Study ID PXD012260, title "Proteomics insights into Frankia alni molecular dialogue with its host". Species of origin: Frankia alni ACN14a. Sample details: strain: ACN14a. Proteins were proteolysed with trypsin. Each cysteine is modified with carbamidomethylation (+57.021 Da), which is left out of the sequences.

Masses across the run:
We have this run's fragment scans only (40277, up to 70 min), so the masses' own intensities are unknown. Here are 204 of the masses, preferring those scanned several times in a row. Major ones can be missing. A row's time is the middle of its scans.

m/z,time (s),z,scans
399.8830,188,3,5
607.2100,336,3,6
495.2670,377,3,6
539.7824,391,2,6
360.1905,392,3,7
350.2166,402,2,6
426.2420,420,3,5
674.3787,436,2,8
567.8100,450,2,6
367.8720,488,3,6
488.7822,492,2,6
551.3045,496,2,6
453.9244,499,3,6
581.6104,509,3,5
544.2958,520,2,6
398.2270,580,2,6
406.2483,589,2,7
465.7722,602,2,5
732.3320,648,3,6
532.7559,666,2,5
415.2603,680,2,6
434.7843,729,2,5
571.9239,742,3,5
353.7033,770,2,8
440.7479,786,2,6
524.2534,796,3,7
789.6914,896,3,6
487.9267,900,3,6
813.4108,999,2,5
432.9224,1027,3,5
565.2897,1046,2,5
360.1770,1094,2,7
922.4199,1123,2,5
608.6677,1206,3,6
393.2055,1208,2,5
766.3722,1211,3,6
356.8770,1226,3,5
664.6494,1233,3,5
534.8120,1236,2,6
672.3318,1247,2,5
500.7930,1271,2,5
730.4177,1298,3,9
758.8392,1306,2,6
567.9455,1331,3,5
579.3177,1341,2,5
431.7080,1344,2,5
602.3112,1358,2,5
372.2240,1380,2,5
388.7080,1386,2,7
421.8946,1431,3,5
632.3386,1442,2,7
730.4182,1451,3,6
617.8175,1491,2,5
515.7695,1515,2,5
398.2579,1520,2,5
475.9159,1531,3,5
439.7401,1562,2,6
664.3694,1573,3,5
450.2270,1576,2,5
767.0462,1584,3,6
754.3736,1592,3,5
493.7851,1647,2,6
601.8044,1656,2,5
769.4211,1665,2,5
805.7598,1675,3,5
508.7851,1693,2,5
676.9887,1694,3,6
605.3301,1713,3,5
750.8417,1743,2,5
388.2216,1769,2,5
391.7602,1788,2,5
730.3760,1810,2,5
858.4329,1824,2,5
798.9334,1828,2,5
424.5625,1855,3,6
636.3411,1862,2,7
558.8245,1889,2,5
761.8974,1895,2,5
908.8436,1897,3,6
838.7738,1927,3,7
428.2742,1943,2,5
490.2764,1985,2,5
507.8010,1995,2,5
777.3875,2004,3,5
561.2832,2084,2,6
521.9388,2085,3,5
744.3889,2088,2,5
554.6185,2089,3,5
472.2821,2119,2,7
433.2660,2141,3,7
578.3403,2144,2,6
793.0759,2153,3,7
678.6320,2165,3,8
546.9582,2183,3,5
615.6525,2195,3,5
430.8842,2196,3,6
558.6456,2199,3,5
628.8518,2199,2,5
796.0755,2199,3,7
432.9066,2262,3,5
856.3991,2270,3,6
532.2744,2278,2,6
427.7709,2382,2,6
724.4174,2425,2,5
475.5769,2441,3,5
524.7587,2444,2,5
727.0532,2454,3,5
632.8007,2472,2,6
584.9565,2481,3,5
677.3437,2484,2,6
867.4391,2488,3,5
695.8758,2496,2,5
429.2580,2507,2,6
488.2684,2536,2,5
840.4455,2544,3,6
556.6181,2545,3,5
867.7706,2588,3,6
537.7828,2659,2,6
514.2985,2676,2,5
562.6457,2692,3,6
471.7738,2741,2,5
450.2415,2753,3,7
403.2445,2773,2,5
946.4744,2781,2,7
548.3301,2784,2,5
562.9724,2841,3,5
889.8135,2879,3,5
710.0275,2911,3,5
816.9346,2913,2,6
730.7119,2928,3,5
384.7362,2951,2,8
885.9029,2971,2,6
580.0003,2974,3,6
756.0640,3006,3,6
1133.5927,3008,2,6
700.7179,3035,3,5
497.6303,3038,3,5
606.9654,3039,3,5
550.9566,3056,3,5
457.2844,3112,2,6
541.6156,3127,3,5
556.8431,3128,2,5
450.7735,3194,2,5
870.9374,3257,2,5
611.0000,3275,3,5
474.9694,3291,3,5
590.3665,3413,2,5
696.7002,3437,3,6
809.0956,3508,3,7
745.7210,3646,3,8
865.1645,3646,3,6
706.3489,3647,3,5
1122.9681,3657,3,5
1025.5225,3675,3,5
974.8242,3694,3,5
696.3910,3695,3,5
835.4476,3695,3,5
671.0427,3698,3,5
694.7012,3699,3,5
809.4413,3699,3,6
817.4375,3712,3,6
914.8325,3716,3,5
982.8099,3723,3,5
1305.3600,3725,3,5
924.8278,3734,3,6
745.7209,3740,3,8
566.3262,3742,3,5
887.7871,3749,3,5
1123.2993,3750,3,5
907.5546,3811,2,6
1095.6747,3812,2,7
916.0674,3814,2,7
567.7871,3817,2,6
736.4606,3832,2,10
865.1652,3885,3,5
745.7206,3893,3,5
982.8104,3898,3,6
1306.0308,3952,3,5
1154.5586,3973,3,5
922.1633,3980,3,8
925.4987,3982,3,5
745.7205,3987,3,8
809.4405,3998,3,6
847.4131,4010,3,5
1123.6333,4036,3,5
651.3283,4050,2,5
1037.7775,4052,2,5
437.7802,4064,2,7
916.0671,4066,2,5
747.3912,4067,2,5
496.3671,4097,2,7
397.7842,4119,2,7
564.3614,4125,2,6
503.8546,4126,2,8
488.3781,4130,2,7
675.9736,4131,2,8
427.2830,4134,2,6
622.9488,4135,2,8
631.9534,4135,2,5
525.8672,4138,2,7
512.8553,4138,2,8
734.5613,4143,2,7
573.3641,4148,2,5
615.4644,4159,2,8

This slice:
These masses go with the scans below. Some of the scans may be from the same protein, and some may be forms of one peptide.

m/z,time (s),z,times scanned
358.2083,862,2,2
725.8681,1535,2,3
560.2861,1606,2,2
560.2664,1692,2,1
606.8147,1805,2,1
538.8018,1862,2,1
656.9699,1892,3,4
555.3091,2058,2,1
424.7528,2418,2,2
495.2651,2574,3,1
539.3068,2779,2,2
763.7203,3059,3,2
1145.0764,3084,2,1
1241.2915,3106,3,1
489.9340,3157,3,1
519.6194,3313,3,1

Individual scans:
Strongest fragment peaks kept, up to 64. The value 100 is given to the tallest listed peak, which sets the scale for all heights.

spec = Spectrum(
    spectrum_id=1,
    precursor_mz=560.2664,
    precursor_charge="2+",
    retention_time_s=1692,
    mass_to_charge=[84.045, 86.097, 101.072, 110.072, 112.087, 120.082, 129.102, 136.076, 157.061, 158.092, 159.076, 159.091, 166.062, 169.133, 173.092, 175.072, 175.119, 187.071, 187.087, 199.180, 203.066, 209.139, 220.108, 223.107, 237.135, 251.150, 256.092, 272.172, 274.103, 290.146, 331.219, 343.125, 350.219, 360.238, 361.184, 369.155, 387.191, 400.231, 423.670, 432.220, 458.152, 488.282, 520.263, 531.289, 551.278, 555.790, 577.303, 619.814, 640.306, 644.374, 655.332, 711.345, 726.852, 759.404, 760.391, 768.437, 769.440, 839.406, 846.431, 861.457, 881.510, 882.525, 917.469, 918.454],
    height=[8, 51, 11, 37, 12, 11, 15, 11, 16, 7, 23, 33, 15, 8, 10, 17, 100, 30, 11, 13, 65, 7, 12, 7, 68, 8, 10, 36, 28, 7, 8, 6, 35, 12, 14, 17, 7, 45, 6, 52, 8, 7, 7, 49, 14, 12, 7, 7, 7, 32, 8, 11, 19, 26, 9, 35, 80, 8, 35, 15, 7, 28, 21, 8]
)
Peptide: SDASDLVAADR (near certain, 99%)
Source protein: Phosphoesterase (FRAAL5757, Q0RDS7)
Peaks accounted for: 86.10 (imm L/I), 112.09 (imm R-NH3), 158.09 (y1-NH3), 175.07 (a2), 175.12 (y1), 203.07 (b2), 256.09 (b3-H2O), 274.10 (b3), 290.15 (y2), 343.13 (b4-H2O), 361.18 (y3), 387.19 (int(ASDL)), 432.22 (y4), 458.15 (b5-H2O), 531.29 (y5), 644.37 (y6), 759.40 (y7), 846.43 (y8), 917.47 (y9)

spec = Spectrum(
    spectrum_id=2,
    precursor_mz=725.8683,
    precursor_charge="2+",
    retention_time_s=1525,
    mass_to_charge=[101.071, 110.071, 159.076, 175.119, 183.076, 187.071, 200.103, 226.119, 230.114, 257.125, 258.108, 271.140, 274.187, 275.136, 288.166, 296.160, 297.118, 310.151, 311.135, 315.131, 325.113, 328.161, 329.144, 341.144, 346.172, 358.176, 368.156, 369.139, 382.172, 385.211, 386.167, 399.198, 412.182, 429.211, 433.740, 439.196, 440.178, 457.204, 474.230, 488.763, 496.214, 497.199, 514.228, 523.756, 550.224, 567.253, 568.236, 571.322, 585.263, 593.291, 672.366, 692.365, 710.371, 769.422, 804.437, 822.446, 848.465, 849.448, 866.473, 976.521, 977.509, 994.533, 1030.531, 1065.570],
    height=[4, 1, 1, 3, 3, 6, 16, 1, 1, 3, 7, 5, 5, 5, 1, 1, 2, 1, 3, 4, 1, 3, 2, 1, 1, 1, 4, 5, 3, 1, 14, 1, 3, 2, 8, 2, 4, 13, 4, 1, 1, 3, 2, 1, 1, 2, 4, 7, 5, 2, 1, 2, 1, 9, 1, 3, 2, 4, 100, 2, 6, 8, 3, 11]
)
Peptide: ADAQAQPPTPAEVR (near certain, 99%)
Source protein: Fatty acid oxidation complex alpha-subunit (FRAAL2096, Q0RNZ0)
Peaks accounted for: 101.07 (imm Q), 159.08 (a2), 175.12 (y1), 187.07 (b2), 200.10 (int(AQ)), 226.12 (int(QP)), 230.11 (a3), 258.11 (b3), 271.14 (int(AQA)), 274.19 (y2), 296.16 (int(PPT)), 315.13 (int(DAQ)), 328.16 (int(QAQ)), 368.16 (b4-H2O), 369.14 (b4-NH3), 385.21 (y7²⁺), 386.17 (b4), 399.20 (int(AQAQ)), 429.21 (a5), 433.74 (y8²⁺), 439.20 (b5-H2O), 440.18 (b5-NH3), 457.20 (b5), 488.76 (y9-H2O²⁺), 567.25 (b6-H2O), 568.24 (b6-NH3), 571.32 (y5), 585.26 (b6), 593.29 (int(PPTPAE)), 672.37 (y6), 769.42 (y7), 848.47 (y8-H2O), 849.45 (y8-NH3), 866.47 (y8), 976.52 (y9-H2O), 977.51 (y9-NH3), 994.53 (y9), 1065.57 (y10)

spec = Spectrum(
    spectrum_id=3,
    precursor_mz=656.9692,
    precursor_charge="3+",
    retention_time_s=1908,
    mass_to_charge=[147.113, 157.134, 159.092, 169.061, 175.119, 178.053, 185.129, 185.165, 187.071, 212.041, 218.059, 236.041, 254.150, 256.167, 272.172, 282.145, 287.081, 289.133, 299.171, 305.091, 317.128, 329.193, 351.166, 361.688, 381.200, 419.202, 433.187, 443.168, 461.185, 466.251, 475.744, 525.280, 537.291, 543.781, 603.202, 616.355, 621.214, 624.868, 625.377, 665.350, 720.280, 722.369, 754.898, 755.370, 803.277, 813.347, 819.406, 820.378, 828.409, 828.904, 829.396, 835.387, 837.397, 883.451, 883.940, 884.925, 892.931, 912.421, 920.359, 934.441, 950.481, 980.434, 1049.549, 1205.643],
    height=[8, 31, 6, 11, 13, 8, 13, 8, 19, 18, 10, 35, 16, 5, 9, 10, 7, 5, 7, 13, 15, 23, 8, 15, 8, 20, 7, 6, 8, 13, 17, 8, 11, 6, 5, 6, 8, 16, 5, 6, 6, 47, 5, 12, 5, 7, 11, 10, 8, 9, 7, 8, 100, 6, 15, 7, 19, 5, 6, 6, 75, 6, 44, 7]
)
Peptide: unidentified

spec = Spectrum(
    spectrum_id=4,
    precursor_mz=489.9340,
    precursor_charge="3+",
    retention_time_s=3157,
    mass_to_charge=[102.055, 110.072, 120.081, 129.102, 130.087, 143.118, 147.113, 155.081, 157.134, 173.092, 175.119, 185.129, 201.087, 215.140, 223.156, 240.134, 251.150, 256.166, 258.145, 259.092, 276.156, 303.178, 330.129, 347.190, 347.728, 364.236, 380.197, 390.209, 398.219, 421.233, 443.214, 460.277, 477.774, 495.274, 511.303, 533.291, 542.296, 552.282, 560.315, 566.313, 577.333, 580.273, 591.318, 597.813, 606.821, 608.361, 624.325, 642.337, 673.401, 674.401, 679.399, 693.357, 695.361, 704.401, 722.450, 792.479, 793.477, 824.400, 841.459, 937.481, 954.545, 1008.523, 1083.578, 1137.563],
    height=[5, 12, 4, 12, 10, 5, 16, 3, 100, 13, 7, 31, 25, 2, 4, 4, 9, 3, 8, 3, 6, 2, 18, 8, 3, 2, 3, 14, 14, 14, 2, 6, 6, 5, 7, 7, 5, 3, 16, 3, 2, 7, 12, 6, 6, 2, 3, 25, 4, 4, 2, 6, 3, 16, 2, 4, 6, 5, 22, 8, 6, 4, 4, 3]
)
Peptide: ALAEEIHLMLAEK (near certain, 99%)
Source protein: Fatty acid oxidation complex alpha-subunit (FRAAL2096, Q0RNZ0)
Peaks accounted for: 102.06 (imm E), 110.07 (imm H), 129.10 (y1-H2O), 130.09 (y1-NH3), 147.11 (y1), 157.13 (a2), 173.09 (int(AE-CO)), 185.13 (b2), 201.09 (int(AE)), 223.16 (int(IH-CO)), 251.15 (int(IH)), 256.17 (b3), 258.15 (y2-H2O), 259.09 (int(EE)), 276.16 (y2), 330.13 (int(AEE)), 347.19 (y3), 364.24 (int(IHL)), 421.23 (y7²⁺), 443.21 (int(LAEE)), 460.28 (y4), 477.77 (y8²⁺), 495.27 (int(IHLM)), 533.29 (y9-H2O²⁺), 542.30 (y9²⁺), 591.32 (y5), 597.81 (y10-H2O²⁺), 606.82 (y10²⁺), 642.34 (y11²⁺), 704.40 (y6), 841.46 (y7), 954.55 (y8), 1008.52 (b9), 1083.58 (y9)
Another precursor seems to contribute: FIHIPIALAVSQR, 3+, precursor 488.96. Ions: 175.12 (y1), 303.18 (y2), 390.21 (y3), 398.22 (b3), 511.30 (b4), 560.32 (y5), 673.40 (y6), 792.48 (b7)

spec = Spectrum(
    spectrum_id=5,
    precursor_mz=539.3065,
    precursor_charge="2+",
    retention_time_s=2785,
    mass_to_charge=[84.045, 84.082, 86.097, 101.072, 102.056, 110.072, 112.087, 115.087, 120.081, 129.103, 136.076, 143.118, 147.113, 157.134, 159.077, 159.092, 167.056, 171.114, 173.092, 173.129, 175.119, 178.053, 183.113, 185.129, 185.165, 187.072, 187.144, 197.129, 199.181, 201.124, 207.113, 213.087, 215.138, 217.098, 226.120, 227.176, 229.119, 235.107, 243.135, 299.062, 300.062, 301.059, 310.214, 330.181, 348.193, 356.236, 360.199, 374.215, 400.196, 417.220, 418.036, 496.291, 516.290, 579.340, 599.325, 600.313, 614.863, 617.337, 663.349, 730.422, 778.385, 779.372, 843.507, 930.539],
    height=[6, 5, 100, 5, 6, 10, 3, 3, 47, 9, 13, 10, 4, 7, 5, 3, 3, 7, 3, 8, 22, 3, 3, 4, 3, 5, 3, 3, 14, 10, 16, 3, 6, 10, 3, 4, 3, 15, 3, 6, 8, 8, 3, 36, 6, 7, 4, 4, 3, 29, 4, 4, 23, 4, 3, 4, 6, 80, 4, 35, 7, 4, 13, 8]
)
Peptide: FSLITVGGQR (near certain, 99%)
Source protein: Endopeptidase (FRAAL2215, Q0RNM2)
Peaks accounted for: 84.05 (imm Q-NH3), 86.10 (imm L/I), 101.07 (imm Q), 112.09 (imm R-NH3), 120.08 (imm F), 173.13 (int(SL-CO)), 175.12 (y1), 183.11 (int(SL-H2O)), 187.14 (int(IT-CO)), 197.13 (int(IT-H2O)), 199.18 (int(LI-CO)), 201.12 (int(SL)), 207.11 (a2), 215.14 (int(IT)), 217.10 (b2-H2O), 227.18 (int(LI)), 235.11 (b2), 330.18 (b3-H2O), 348.19 (b3), 360.20 (y3), 400.20 (y4-NH3), 417.22 (y4), 516.29 (y5), 599.33 (y6-H2O), 600.31 (y6-NH3), 617.34 (y6), 730.42 (y7), 843.51 (y8), 930.54 (y9)

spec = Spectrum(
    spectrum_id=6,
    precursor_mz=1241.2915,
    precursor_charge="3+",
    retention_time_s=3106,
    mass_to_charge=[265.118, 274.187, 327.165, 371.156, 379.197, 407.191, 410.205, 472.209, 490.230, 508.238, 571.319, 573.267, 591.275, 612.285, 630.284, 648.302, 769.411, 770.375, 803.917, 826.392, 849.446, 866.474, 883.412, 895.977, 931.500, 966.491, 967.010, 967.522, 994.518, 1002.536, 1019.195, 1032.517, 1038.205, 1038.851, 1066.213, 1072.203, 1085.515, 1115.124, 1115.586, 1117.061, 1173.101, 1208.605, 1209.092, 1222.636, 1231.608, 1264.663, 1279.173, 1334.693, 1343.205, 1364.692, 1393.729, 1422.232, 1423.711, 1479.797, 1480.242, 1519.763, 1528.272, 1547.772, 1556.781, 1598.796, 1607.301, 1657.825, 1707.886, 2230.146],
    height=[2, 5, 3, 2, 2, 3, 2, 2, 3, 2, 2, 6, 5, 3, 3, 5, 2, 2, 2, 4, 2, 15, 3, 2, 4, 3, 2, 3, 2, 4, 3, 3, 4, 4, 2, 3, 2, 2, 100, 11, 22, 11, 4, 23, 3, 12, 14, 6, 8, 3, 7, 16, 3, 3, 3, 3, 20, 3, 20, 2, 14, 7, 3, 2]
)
Peptide: GSVYTTGPDGTQIVDPEAAAALRADAQAQPPTPAEVR selected as M+1 (near certain, 99%)
Source protein: Fatty acid oxidation complex alpha-subunit (FRAAL2096, Q0RNZ0)
Peaks accounted for: 265.12 (int(YT)), 274.19 (y2), 371.16 (int(TGPD)), 379.20 (a4), 407.19 (b4), 490.23 (b5-H2O), 508.24 (b5), 571.32 (y5), 591.28 (b6-H2O), 648.30 (b7-H2O), 769.41 (y7), 803.92 (y15²⁺), 849.45 (y8-NH3), 866.47 (y8), 895.98 (y17²⁺), 931.50 (y18²⁺), 967.01 (y19²⁺), 994.52 (y9), 1002.54 (y20²⁺), 1115.59 (y22²⁺), 1173.10 (y23²⁺), 1222.64 (y24²⁺), 1264.66 (y12), 1279.17 (y25²⁺), 1334.69 (y26-NH3²⁺), 1343.21 (y26²⁺), 1393.73 (y27²⁺), 1422.23 (y28²⁺), 1519.76 (y30-NH3²⁺), 1528.27 (y30²⁺), 1547.77 (y31-H2O²⁺), 1556.78 (y31²⁺), 1598.80 (y32-NH3²⁺), 1607.30 (y32²⁺), 1657.83 (y33²⁺), 2230.15 (y22)

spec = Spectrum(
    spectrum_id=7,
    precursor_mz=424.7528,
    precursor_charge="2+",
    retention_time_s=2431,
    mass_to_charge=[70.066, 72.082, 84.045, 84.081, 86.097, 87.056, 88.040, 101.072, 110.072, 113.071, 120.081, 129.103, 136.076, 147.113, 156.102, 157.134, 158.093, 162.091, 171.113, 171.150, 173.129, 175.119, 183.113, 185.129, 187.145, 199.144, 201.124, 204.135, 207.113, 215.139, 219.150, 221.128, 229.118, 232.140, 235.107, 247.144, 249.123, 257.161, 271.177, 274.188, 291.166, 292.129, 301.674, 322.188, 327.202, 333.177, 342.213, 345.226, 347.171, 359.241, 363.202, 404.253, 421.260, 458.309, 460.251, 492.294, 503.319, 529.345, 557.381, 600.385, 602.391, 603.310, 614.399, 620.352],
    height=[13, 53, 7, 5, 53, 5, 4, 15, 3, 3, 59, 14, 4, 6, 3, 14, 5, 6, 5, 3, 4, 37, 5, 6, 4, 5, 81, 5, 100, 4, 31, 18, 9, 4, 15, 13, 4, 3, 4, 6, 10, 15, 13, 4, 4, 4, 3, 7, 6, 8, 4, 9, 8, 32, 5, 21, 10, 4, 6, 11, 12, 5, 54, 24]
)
Peptide: SFGVVAIR (near certain, 99%)
Source protein: Endopeptidase (FRAAL2215, Q0RNM2)
Peaks accounted for: 72.08 (imm V), 86.10 (imm L/I), 120.08 (imm F), 157.13 (int(AI-CO)), 158.09 (y1-NH3), 171.11 (int(VA)), 171.15 (int(VV-CO)), 175.12 (y1), 185.13 (int(AI)), 199.14 (int(VV)), 207.11 (a2), 235.11 (b2), 271.18 (y2-NH3), 292.13 (b3), 327.20 (int(GVVA)), 342.21 (y3-NH3), 359.24 (y3), 458.31 (y4), 557.38 (y5), 614.40 (y6)
Another precursor seems to contribute: VFVVLSGK, 2+, precursor 424.77. Ions: 147.11 (y1), 204.14 (y2), 247.14 (b2), 291.17 (y3), 404.25 (y4), 503.32 (y5), 602.39 (y6)

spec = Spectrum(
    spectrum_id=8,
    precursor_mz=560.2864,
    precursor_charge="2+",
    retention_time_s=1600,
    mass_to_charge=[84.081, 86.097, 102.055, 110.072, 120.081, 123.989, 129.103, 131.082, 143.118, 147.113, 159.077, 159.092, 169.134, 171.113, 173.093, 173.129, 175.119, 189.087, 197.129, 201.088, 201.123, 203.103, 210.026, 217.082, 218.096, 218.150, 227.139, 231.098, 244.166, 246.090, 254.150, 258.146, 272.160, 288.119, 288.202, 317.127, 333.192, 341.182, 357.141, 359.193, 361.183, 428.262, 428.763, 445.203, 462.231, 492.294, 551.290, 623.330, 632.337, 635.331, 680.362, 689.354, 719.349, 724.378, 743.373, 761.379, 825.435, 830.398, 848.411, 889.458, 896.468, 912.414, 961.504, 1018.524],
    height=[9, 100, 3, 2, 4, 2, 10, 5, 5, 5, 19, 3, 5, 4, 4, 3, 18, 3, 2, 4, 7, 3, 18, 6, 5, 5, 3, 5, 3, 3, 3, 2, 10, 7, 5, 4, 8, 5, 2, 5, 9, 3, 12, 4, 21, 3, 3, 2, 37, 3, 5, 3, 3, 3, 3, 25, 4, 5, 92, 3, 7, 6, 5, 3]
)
Peptide: TGISEAVTGER (near certain, 99%)
Source protein: Fatty acid oxidation complex alpha-subunit (FRAAL2096, Q0RNZ0)
Peaks accounted for: 86.10 (imm L/I), 102.06 (imm E), 131.08 (a2), 143.12 (int(GI-CO)), 159.08 (b2), 171.11 (int(GI)), 173.09 (int(EA-CO)), 173.13 (int(IS-CO)), 175.12 (y1), 189.09 (int(SE-CO)), 201.09 (int(EA)), 201.12 (int(IS)), 217.08 (int(SE)), 244.17 (a3), 254.15 (b3-H2O), 258.15 (int(GIS)), 272.16 (b3), 288.12 (int(SEA)), 341.18 (b4-H2O), 359.19 (b4), 361.18 (y3), 445.20 (y4-NH3), 462.23 (y4), 632.34 (y6), 743.37 (y7-H2O), 761.38 (y7), 830.40 (y8-H2O), 848.41 (y8), 961.50 (y9), 1018.52 (y10)

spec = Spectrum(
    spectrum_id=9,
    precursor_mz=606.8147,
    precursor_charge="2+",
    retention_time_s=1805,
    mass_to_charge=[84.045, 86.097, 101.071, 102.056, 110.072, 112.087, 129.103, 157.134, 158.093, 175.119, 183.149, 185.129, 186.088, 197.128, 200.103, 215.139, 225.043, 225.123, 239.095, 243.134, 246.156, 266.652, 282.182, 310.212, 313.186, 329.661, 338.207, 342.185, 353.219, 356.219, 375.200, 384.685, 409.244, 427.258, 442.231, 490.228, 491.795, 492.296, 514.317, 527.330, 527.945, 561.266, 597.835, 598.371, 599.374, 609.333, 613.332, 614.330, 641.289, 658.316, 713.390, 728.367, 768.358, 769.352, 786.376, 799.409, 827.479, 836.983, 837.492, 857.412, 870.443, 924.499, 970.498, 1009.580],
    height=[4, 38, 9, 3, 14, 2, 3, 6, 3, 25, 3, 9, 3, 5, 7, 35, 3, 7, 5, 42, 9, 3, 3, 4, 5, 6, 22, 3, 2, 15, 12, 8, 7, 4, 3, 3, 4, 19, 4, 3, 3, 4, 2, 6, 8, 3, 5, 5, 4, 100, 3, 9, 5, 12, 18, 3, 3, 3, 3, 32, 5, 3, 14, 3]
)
Peptide: ELLAQPADEAR (near certain, 99%)
Source protein: Endopeptidase (FRAAL2215, Q0RNM2)
Peaks accounted for: 84.05 (imm E-H2O), 86.10 (imm L/I), 101.07 (imm Q), 102.06 (a1), 112.09 (imm R-NH3), 157.13 (int(LA-CO)), 158.09 (y1-NH3), 175.12 (y1), 185.13 (int(LA)), 200.10 (int(AQ)), 215.14 (a2), 225.12 (b2-H2O), 243.13 (b2), 246.16 (y2), 313.19 (int(LAQ)), 329.66 (y6²⁺), 338.21 (b3-H2O), 356.22 (b3), 375.20 (y3), 384.69 (y7-H2O²⁺), 409.24 (b4-H2O), 427.26 (b4), 490.23 (y4), 561.27 (y5), 641.29 (y6-NH3), 658.32 (y6), 768.36 (y7-H2O), 769.35 (y7-NH3), 786.38 (y7), 857.41 (y8), 970.50 (y9)
Another precursor seems to contribute: MPLAAPAAQADR, 2+, precursor 606.31. Ions: 342.19 (b3), 728.37 (y7), 799.41 (y8), 870.44 (y9)

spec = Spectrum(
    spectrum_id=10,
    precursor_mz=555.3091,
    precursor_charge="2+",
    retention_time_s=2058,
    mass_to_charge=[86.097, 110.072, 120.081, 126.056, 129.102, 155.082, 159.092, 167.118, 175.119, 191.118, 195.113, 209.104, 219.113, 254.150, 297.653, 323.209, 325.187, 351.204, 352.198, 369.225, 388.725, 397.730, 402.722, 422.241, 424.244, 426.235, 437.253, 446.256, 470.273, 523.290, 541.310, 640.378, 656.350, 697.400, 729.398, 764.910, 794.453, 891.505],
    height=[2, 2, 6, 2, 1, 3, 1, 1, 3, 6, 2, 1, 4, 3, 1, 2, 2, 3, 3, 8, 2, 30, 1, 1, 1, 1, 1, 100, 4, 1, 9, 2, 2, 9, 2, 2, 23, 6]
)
Peptide: FAPPGVATPPR (near certain, 99%)
Source protein: Fatty acid oxidation complex alpha-subunit (FRAAL2096, Q0RNZ0)
Peaks accounted for: 120.08 (imm F), 155.08 (int(PG)), 167.12 (int(PP-CO)), 175.12 (y1), 191.12 (a2), 195.11 (int(PP)), 219.11 (b2), 254.15 (int(PGV)), 325.19 (int(PGVA)), 351.20 (int(PPGV)), 352.20 (y3-NH3), 369.23 (y3), 388.73 (y8-H2O²⁺), 397.73 (y8²⁺), 422.24 (int(PPGVA)), 426.24 (int(PGVAT)), 437.25 (y9-H2O²⁺), 446.26 (y9²⁺), 470.27 (y4), 523.29 (int(PPGVAT)), 541.31 (y5), 640.38 (y6), 697.40 (y7), 794.45 (y8), 891.51 (y9)

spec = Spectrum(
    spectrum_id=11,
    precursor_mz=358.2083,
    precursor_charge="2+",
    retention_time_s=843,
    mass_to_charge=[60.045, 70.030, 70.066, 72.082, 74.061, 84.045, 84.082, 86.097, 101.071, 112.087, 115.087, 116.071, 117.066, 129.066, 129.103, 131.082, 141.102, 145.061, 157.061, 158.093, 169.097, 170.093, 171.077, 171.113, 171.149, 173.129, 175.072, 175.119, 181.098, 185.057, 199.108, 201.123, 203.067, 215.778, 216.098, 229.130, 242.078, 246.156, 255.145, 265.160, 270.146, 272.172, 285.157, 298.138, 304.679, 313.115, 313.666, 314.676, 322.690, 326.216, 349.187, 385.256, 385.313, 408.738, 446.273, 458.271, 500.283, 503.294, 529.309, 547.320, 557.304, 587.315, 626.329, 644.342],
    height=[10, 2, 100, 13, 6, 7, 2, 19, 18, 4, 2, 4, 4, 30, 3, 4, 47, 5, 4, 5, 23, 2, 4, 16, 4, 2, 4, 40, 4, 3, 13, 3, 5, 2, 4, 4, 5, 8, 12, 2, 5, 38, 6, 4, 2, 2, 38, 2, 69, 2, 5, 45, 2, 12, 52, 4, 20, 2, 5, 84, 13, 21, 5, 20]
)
Peptide: APTSLAR (near certain, 99%)
Source protein: Fatty acid oxidation complex alpha-subunit (FRAAL2096, Q0RNZ0)
Peaks accounted for: 60.05 (imm S), 70.07 (imm P), 74.06 (imm T), 86.10 (imm L/I), 112.09 (imm R-NH3), 141.10 (a2), 158.09 (y1-NH3), 169.10 (b2), 171.11 (int(PT-CO)), 173.13 (int(SL-CO)), 175.12 (y1), 181.10 (int(PT-H2O)), 199.11 (int(PT)), 201.12 (int(SL)), 229.13 (y2-NH3), 246.16 (y2), 265.16 (y5-H2O²⁺), 270.15 (b3), 322.69 (y6²⁺), 446.27 (y4), 529.31 (y5-H2O), 547.32 (y5)
Another precursor seems to contribute: AGSDLPR, 2+, precursor 358.19. Ions: 129.07 (b2), 216.10 (b3), 272.17 (y2), 385.26 (y3), 500.28 (y4), 587.32 (y5)

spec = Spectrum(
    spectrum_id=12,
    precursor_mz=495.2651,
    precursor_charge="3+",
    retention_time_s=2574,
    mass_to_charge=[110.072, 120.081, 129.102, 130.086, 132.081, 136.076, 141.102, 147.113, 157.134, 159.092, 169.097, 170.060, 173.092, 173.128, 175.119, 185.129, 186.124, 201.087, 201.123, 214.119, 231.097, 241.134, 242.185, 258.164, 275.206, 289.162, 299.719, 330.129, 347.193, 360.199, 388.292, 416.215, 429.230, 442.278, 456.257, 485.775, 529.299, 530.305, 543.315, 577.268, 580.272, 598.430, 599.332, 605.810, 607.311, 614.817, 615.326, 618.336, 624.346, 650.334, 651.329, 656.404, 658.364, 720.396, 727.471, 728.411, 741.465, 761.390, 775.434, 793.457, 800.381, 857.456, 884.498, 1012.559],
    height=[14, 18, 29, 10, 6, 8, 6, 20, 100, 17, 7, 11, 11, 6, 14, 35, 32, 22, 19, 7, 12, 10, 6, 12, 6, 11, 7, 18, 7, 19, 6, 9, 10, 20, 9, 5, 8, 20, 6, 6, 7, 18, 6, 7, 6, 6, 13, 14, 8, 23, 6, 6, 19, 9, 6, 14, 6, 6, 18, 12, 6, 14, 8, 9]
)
Against scan 4, the neutral mass is about 15.99 Da heavier. Recurring here: scan 4's b2, y1 and y3. Moved by the same mass, divided by the ion's charge: scan 4's y5 to 607.31, y6 to 720.40, y7 to 857.46, y7²⁺ to 429.23, y8²⁺ to 485.78.
Peptide: ALAEEIHLM[Oxidation]LAEK (near certain, 99%)
Source protein: Fatty acid oxidation complex alpha-subunit (FRAAL2096, Q0RNZ0)
Peaks accounted for: 110.07 (imm H), 129.10 (y1-H2O), 130.09 (y1-NH3), 147.11 (y1), 157.13 (a2), 185.13 (b2), 330.13 (int(AEE)), 347.19 (y3), 429.23 (y7²⁺), 485.78 (y8²⁺), 543.32 (y5-CH4SO), 605.81 (y10-H2O²⁺), 607.31 (y5), 614.82 (y10²⁺), 618.34 (y11-CH4SO²⁺), 650.33 (y11²⁺), 720.40 (y6), 793.46 (y7-CH4SO), 857.46 (y7)

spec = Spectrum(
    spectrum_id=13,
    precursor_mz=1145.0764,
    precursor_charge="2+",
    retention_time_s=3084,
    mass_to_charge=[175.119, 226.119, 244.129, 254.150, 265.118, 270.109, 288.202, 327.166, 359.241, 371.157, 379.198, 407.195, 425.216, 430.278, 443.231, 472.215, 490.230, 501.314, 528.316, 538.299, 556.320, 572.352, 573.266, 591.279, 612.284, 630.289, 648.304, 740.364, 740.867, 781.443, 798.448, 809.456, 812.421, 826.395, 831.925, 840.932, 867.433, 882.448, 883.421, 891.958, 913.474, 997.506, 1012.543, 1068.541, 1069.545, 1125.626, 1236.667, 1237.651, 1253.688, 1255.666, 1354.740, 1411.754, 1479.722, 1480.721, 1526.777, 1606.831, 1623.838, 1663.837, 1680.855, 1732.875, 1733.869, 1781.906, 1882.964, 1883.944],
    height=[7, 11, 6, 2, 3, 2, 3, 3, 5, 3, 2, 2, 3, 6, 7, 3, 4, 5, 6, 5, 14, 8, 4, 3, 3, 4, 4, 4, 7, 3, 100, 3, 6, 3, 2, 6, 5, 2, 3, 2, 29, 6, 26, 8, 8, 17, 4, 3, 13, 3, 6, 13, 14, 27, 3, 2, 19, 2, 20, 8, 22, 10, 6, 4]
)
Peptide: GSVYTTGPDGTQIVDPEAAAALR (near certain, 99%)
Source protein: Fatty acid oxidation complex alpha-subunit (FRAAL2096, Q0RNZ0)
Peaks accounted for: 175.12 (y1), 226.12 (b3-H2O), 244.13 (b3), 265.12 (int(YT)), 270.11 (int(GPD)), 288.20 (y2), 359.24 (y3), 371.16 (int(TGPD)), 379.20 (a4), 407.20 (b4), 430.28 (y4), 490.23 (b5-H2O), 501.31 (y5), 572.35 (y6), 591.28 (b6-H2O), 648.30 (b7-H2O), 798.45 (y8), 812.42 (y16²⁺), 831.93 (y17-H2O²⁺), 840.93 (y17²⁺), 882.45 (y18-H2O²⁺), 913.47 (y9), 1012.54 (y10), 1125.63 (y11), 1236.67 (y12-NH3), 1253.69 (y12), 1354.74 (y13), 1411.75 (y14), 1526.78 (y15), 1623.84 (y16), 1663.84 (y17-NH3), 1680.86 (y17), 1781.91 (y18), 1882.96 (y19)

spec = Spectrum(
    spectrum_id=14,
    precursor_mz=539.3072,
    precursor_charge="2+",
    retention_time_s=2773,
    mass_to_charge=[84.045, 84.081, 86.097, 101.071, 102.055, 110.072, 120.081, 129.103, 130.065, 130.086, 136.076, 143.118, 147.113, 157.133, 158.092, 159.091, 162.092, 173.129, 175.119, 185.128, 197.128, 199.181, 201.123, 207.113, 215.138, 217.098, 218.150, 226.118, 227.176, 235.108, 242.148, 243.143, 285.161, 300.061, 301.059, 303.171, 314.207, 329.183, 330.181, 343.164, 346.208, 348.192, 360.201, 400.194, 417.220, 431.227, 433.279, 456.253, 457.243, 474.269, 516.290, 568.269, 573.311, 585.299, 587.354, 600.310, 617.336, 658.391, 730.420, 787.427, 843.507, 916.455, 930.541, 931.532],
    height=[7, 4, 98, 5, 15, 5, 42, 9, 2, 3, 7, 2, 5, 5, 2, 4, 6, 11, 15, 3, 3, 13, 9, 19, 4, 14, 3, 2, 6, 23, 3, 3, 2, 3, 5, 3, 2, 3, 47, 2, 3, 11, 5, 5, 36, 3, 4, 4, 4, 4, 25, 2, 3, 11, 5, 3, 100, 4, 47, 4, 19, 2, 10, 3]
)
Same precursor as scan 5 and at about the same time. Shared peaks include scan 5's y1, y3, y4, y5, y6, y7, y8 and y9.
Peptide: FSLITVGGQR (near certain, 99%)
Source protein: Endopeptidase (FRAAL2215, Q0RNM2)
Peaks accounted for: 84.05 (imm Q-NH3), 86.10 (imm L/I), 101.07 (imm Q), 120.08 (imm F), 158.09 (y1-NH3), 173.13 (int(SL-CO)), 175.12 (y1), 197.13 (int(IT-H2O)), 199.18 (int(LI-CO)), 201.12 (int(SL)), 207.11 (a2), 215.14 (int(IT)), 217.10 (b2-H2O), 227.18 (int(LI)), 235.11 (b2), 314.21 (int(SLI)), 330.18 (b3-H2O), 348.19 (b3), 360.20 (y3), 400.19 (y4-NH3), 417.22 (y4), 516.29 (y5), 600.31 (y6-NH3), 617.34 (y6), 730.42 (y7), 843.51 (y8), 930.54 (y9)
Another precursor seems to contribute: NKLNDLEEALQQAK, 3+, precursor 538.62. Ions: 147.11 (y1), 218.15 (y2), 346.21 (y3), 474.27 (y4), 585.30 (b5), 587.35 (y5), 658.39 (y6), 787.43 (y7)

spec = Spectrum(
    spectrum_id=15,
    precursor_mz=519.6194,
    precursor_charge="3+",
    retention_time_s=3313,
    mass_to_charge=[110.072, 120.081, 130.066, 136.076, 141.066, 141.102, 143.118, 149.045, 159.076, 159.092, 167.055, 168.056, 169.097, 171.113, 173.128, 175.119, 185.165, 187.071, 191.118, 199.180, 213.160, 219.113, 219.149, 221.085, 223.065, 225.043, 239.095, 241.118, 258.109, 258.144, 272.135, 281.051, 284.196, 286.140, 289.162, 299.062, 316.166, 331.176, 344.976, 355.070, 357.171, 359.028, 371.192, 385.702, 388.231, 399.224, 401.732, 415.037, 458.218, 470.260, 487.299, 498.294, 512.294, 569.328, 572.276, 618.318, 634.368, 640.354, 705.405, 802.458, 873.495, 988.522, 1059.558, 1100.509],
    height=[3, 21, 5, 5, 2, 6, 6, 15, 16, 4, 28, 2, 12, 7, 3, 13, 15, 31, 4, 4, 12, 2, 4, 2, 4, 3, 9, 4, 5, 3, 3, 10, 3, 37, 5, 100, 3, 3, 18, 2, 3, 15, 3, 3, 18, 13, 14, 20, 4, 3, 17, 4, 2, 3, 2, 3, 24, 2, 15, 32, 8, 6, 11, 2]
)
Peptide: DAVLVADAPAFVVNR (near certain, 99%)
Source protein: Fatty acid oxidation complex alpha-subunit (FRAAL2096, Q0RNZ0)
Peaks accounted for: 120.08 (imm F), 141.10 (int(AP-CO)), 143.12 (int(AV-CO)), 159.08 (a2), 169.10 (int(AP)), 171.11 (int(AV)), 175.12 (y1), 185.17 (int(VL-CO)), 187.07 (b2), 191.12 (int(AF-CO)), 213.16 (int(VL)), 219.11 (int(AF)), 258.11 (int(ADA)), 258.14 (a3), 272.14 (y2-NH3), 284.20 (int(AVL)), 286.14 (b3), 289.16 (y2), 316.17 (int(PAF)), 388.23 (y3), 399.22 (b4), 401.73 (y7²⁺), 487.30 (y4), 498.29 (b5), 569.33 (b6), 634.37 (y5), 705.41 (y6), 802.46 (y7), 873.50 (y8), 988.52 (y9), 1059.56 (y10)

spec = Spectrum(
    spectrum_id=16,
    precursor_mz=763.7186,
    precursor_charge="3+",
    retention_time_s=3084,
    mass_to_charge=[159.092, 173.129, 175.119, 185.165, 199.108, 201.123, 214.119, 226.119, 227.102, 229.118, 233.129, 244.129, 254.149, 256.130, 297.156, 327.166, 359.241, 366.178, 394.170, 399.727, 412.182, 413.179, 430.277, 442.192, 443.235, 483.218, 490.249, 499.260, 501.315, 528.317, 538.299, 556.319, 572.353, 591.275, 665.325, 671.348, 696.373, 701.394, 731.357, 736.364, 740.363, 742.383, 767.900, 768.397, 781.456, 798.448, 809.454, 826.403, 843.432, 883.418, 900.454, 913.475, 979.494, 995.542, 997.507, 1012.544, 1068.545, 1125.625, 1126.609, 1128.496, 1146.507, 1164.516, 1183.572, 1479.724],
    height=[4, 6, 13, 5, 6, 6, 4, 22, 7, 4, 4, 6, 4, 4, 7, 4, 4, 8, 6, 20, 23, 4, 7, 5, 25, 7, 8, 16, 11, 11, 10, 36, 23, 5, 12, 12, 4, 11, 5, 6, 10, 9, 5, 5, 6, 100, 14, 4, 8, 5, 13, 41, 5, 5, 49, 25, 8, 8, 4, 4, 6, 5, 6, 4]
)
The same neutral mass as scan 13, in a different charge state and at about the same time. The peaks in common include scan 13's y3, y4, y5, y6, y8, y9, y10 and y11.
Peptide: GSVYTTGPDGTQIVDPEAAAALR (near certain, 99%)
Source protein: Fatty acid oxidation complex alpha-subunit (FRAAL2096, Q0RNZ0)
Peaks accounted for: 175.12 (y1), 199.11 (int(PE-CO)), 214.12 (int(AAA)), 226.12 (b3-H2O), 227.10 (int(PE)), 244.13 (b3), 256.13 (int(TGP)), 359.24 (y3), 399.73 (y8²⁺), 430.28 (y4), 501.32 (y5), 572.35 (y6), 591.28 (b6-H2O), 701.39 (y7), 798.45 (y8), 913.48 (y9), 1012.54 (y10), 1125.63 (y11), 1146.51 (b12-H2O), 1164.52 (b12)

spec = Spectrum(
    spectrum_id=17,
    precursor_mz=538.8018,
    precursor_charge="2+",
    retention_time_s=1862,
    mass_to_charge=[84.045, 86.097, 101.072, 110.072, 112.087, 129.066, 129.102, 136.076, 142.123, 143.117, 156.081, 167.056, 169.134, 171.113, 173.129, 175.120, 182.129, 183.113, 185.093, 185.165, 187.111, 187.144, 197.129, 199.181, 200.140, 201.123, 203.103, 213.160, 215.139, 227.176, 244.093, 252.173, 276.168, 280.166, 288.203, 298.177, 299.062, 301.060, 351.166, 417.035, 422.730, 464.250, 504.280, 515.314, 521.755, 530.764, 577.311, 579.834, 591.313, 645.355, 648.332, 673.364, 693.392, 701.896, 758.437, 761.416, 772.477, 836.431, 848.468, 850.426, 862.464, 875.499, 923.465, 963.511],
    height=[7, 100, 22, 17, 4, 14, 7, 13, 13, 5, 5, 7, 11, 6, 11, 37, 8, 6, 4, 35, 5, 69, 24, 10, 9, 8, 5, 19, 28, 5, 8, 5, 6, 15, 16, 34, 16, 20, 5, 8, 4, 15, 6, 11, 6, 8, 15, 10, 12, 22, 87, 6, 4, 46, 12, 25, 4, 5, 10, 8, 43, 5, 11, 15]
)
Peptide: ITTIGSSELR (near certain, 99%)
Source protein: Endopeptidase (FRAAL2215, Q0RNM2)
Peaks accounted for: 84.05 (imm E-H2O), 86.10 (imm L/I), 112.09 (imm R-NH3), 143.12 (int(IG-CO)), 171.11 (int(IG)), 175.12 (y1), 185.09 (int(TT-H2O)), 187.14 (a2), 197.13 (b2-H2O), 203.10 (int(TT)), 215.14 (b2), 288.20 (y2), 298.18 (b3-H2O), 422.73 (y8-H2O²⁺), 504.28 (y4), 591.31 (y5), 648.33 (y6), 761.42 (y7), 862.46 (y8), 963.51 (y9)
Another precursor seems to contribute: GADVLVHSYGPTTAAR, 3+, precursor 538.95. Ions: 129.07 (b2), 244.09 (b3), 673.36 (y7), 836.43 (y8), 923.47 (y9)

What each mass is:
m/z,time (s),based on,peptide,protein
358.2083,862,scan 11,APTSLAR,Fatty acid oxidation complex alpha-subunit (Q0RNZ0)
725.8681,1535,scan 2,ADAQAQPPTPAEVR,Fatty acid oxidation complex alpha-subunit (Q0RNZ0)
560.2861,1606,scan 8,TGISEAVTGER,Fatty acid oxidation complex alpha-subunit (Q0RNZ0)
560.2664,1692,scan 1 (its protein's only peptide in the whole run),SDASDLVAADR,Phosphoesterase (Q0RDS7) (rests on one peptide)
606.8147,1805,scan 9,ELLAQPADEAR,Endopeptidase (Q0RNM2)
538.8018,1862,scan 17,ITTIGSSELR,Endopeptidase (Q0RNM2)
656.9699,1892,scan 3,unlabelled,-
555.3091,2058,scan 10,FAPPGVATPPR,Fatty acid oxidation complex alpha-subunit (Q0RNZ0)
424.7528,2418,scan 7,SFGVVAIR,Endopeptidase (Q0RNM2)
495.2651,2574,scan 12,ALAEEIHLM[Oxidation]LAEK,Fatty acid oxidation complex alpha-subunit (Q0RNZ0)
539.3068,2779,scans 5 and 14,FSLITVGGQR,Endopeptidase (Q0RNM2)
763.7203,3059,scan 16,GSVYTTGPDGTQIVDPEAAAALR,Fatty acid oxidation complex alpha-subunit (Q0RNZ0)
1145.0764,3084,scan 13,GSVYTTGPDGTQIVDPEAAAALR,Fatty acid oxidation complex alpha-subunit (Q0RNZ0)
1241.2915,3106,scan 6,GSVYTTGPDGTQIVDPEAAAALRADAQAQPPTPAEVR selected as M+1,Fatty acid oxidation complex alpha-subunit (Q0RNZ0)
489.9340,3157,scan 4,ALAEEIHLMLAEK,Fatty acid oxidation complex alpha-subunit (Q0RNZ0)
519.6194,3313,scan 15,DAVLVADAPAFVVNR,Fatty acid oxidation complex alpha-subunit (Q0RNZ0)

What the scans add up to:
- Scans 2, 4, 6, 8, 10, 11, 12, 13, 15 and 16: 8 peptides of Fatty acid oxidation complex alpha-subunit (FRAAL2096, Q0RNZ0). These scans cover residues 517-531, 595-601, 608-644, 650-662 and 694-715 of its 715 residues.
- Scans 5, 7, 9, 14 and 17: 4 peptides of Endopeptidase (FRAAL2215, Q0RNM2). These scans cover residues 35-53, 85-94 and 208-217 of its 224 residues.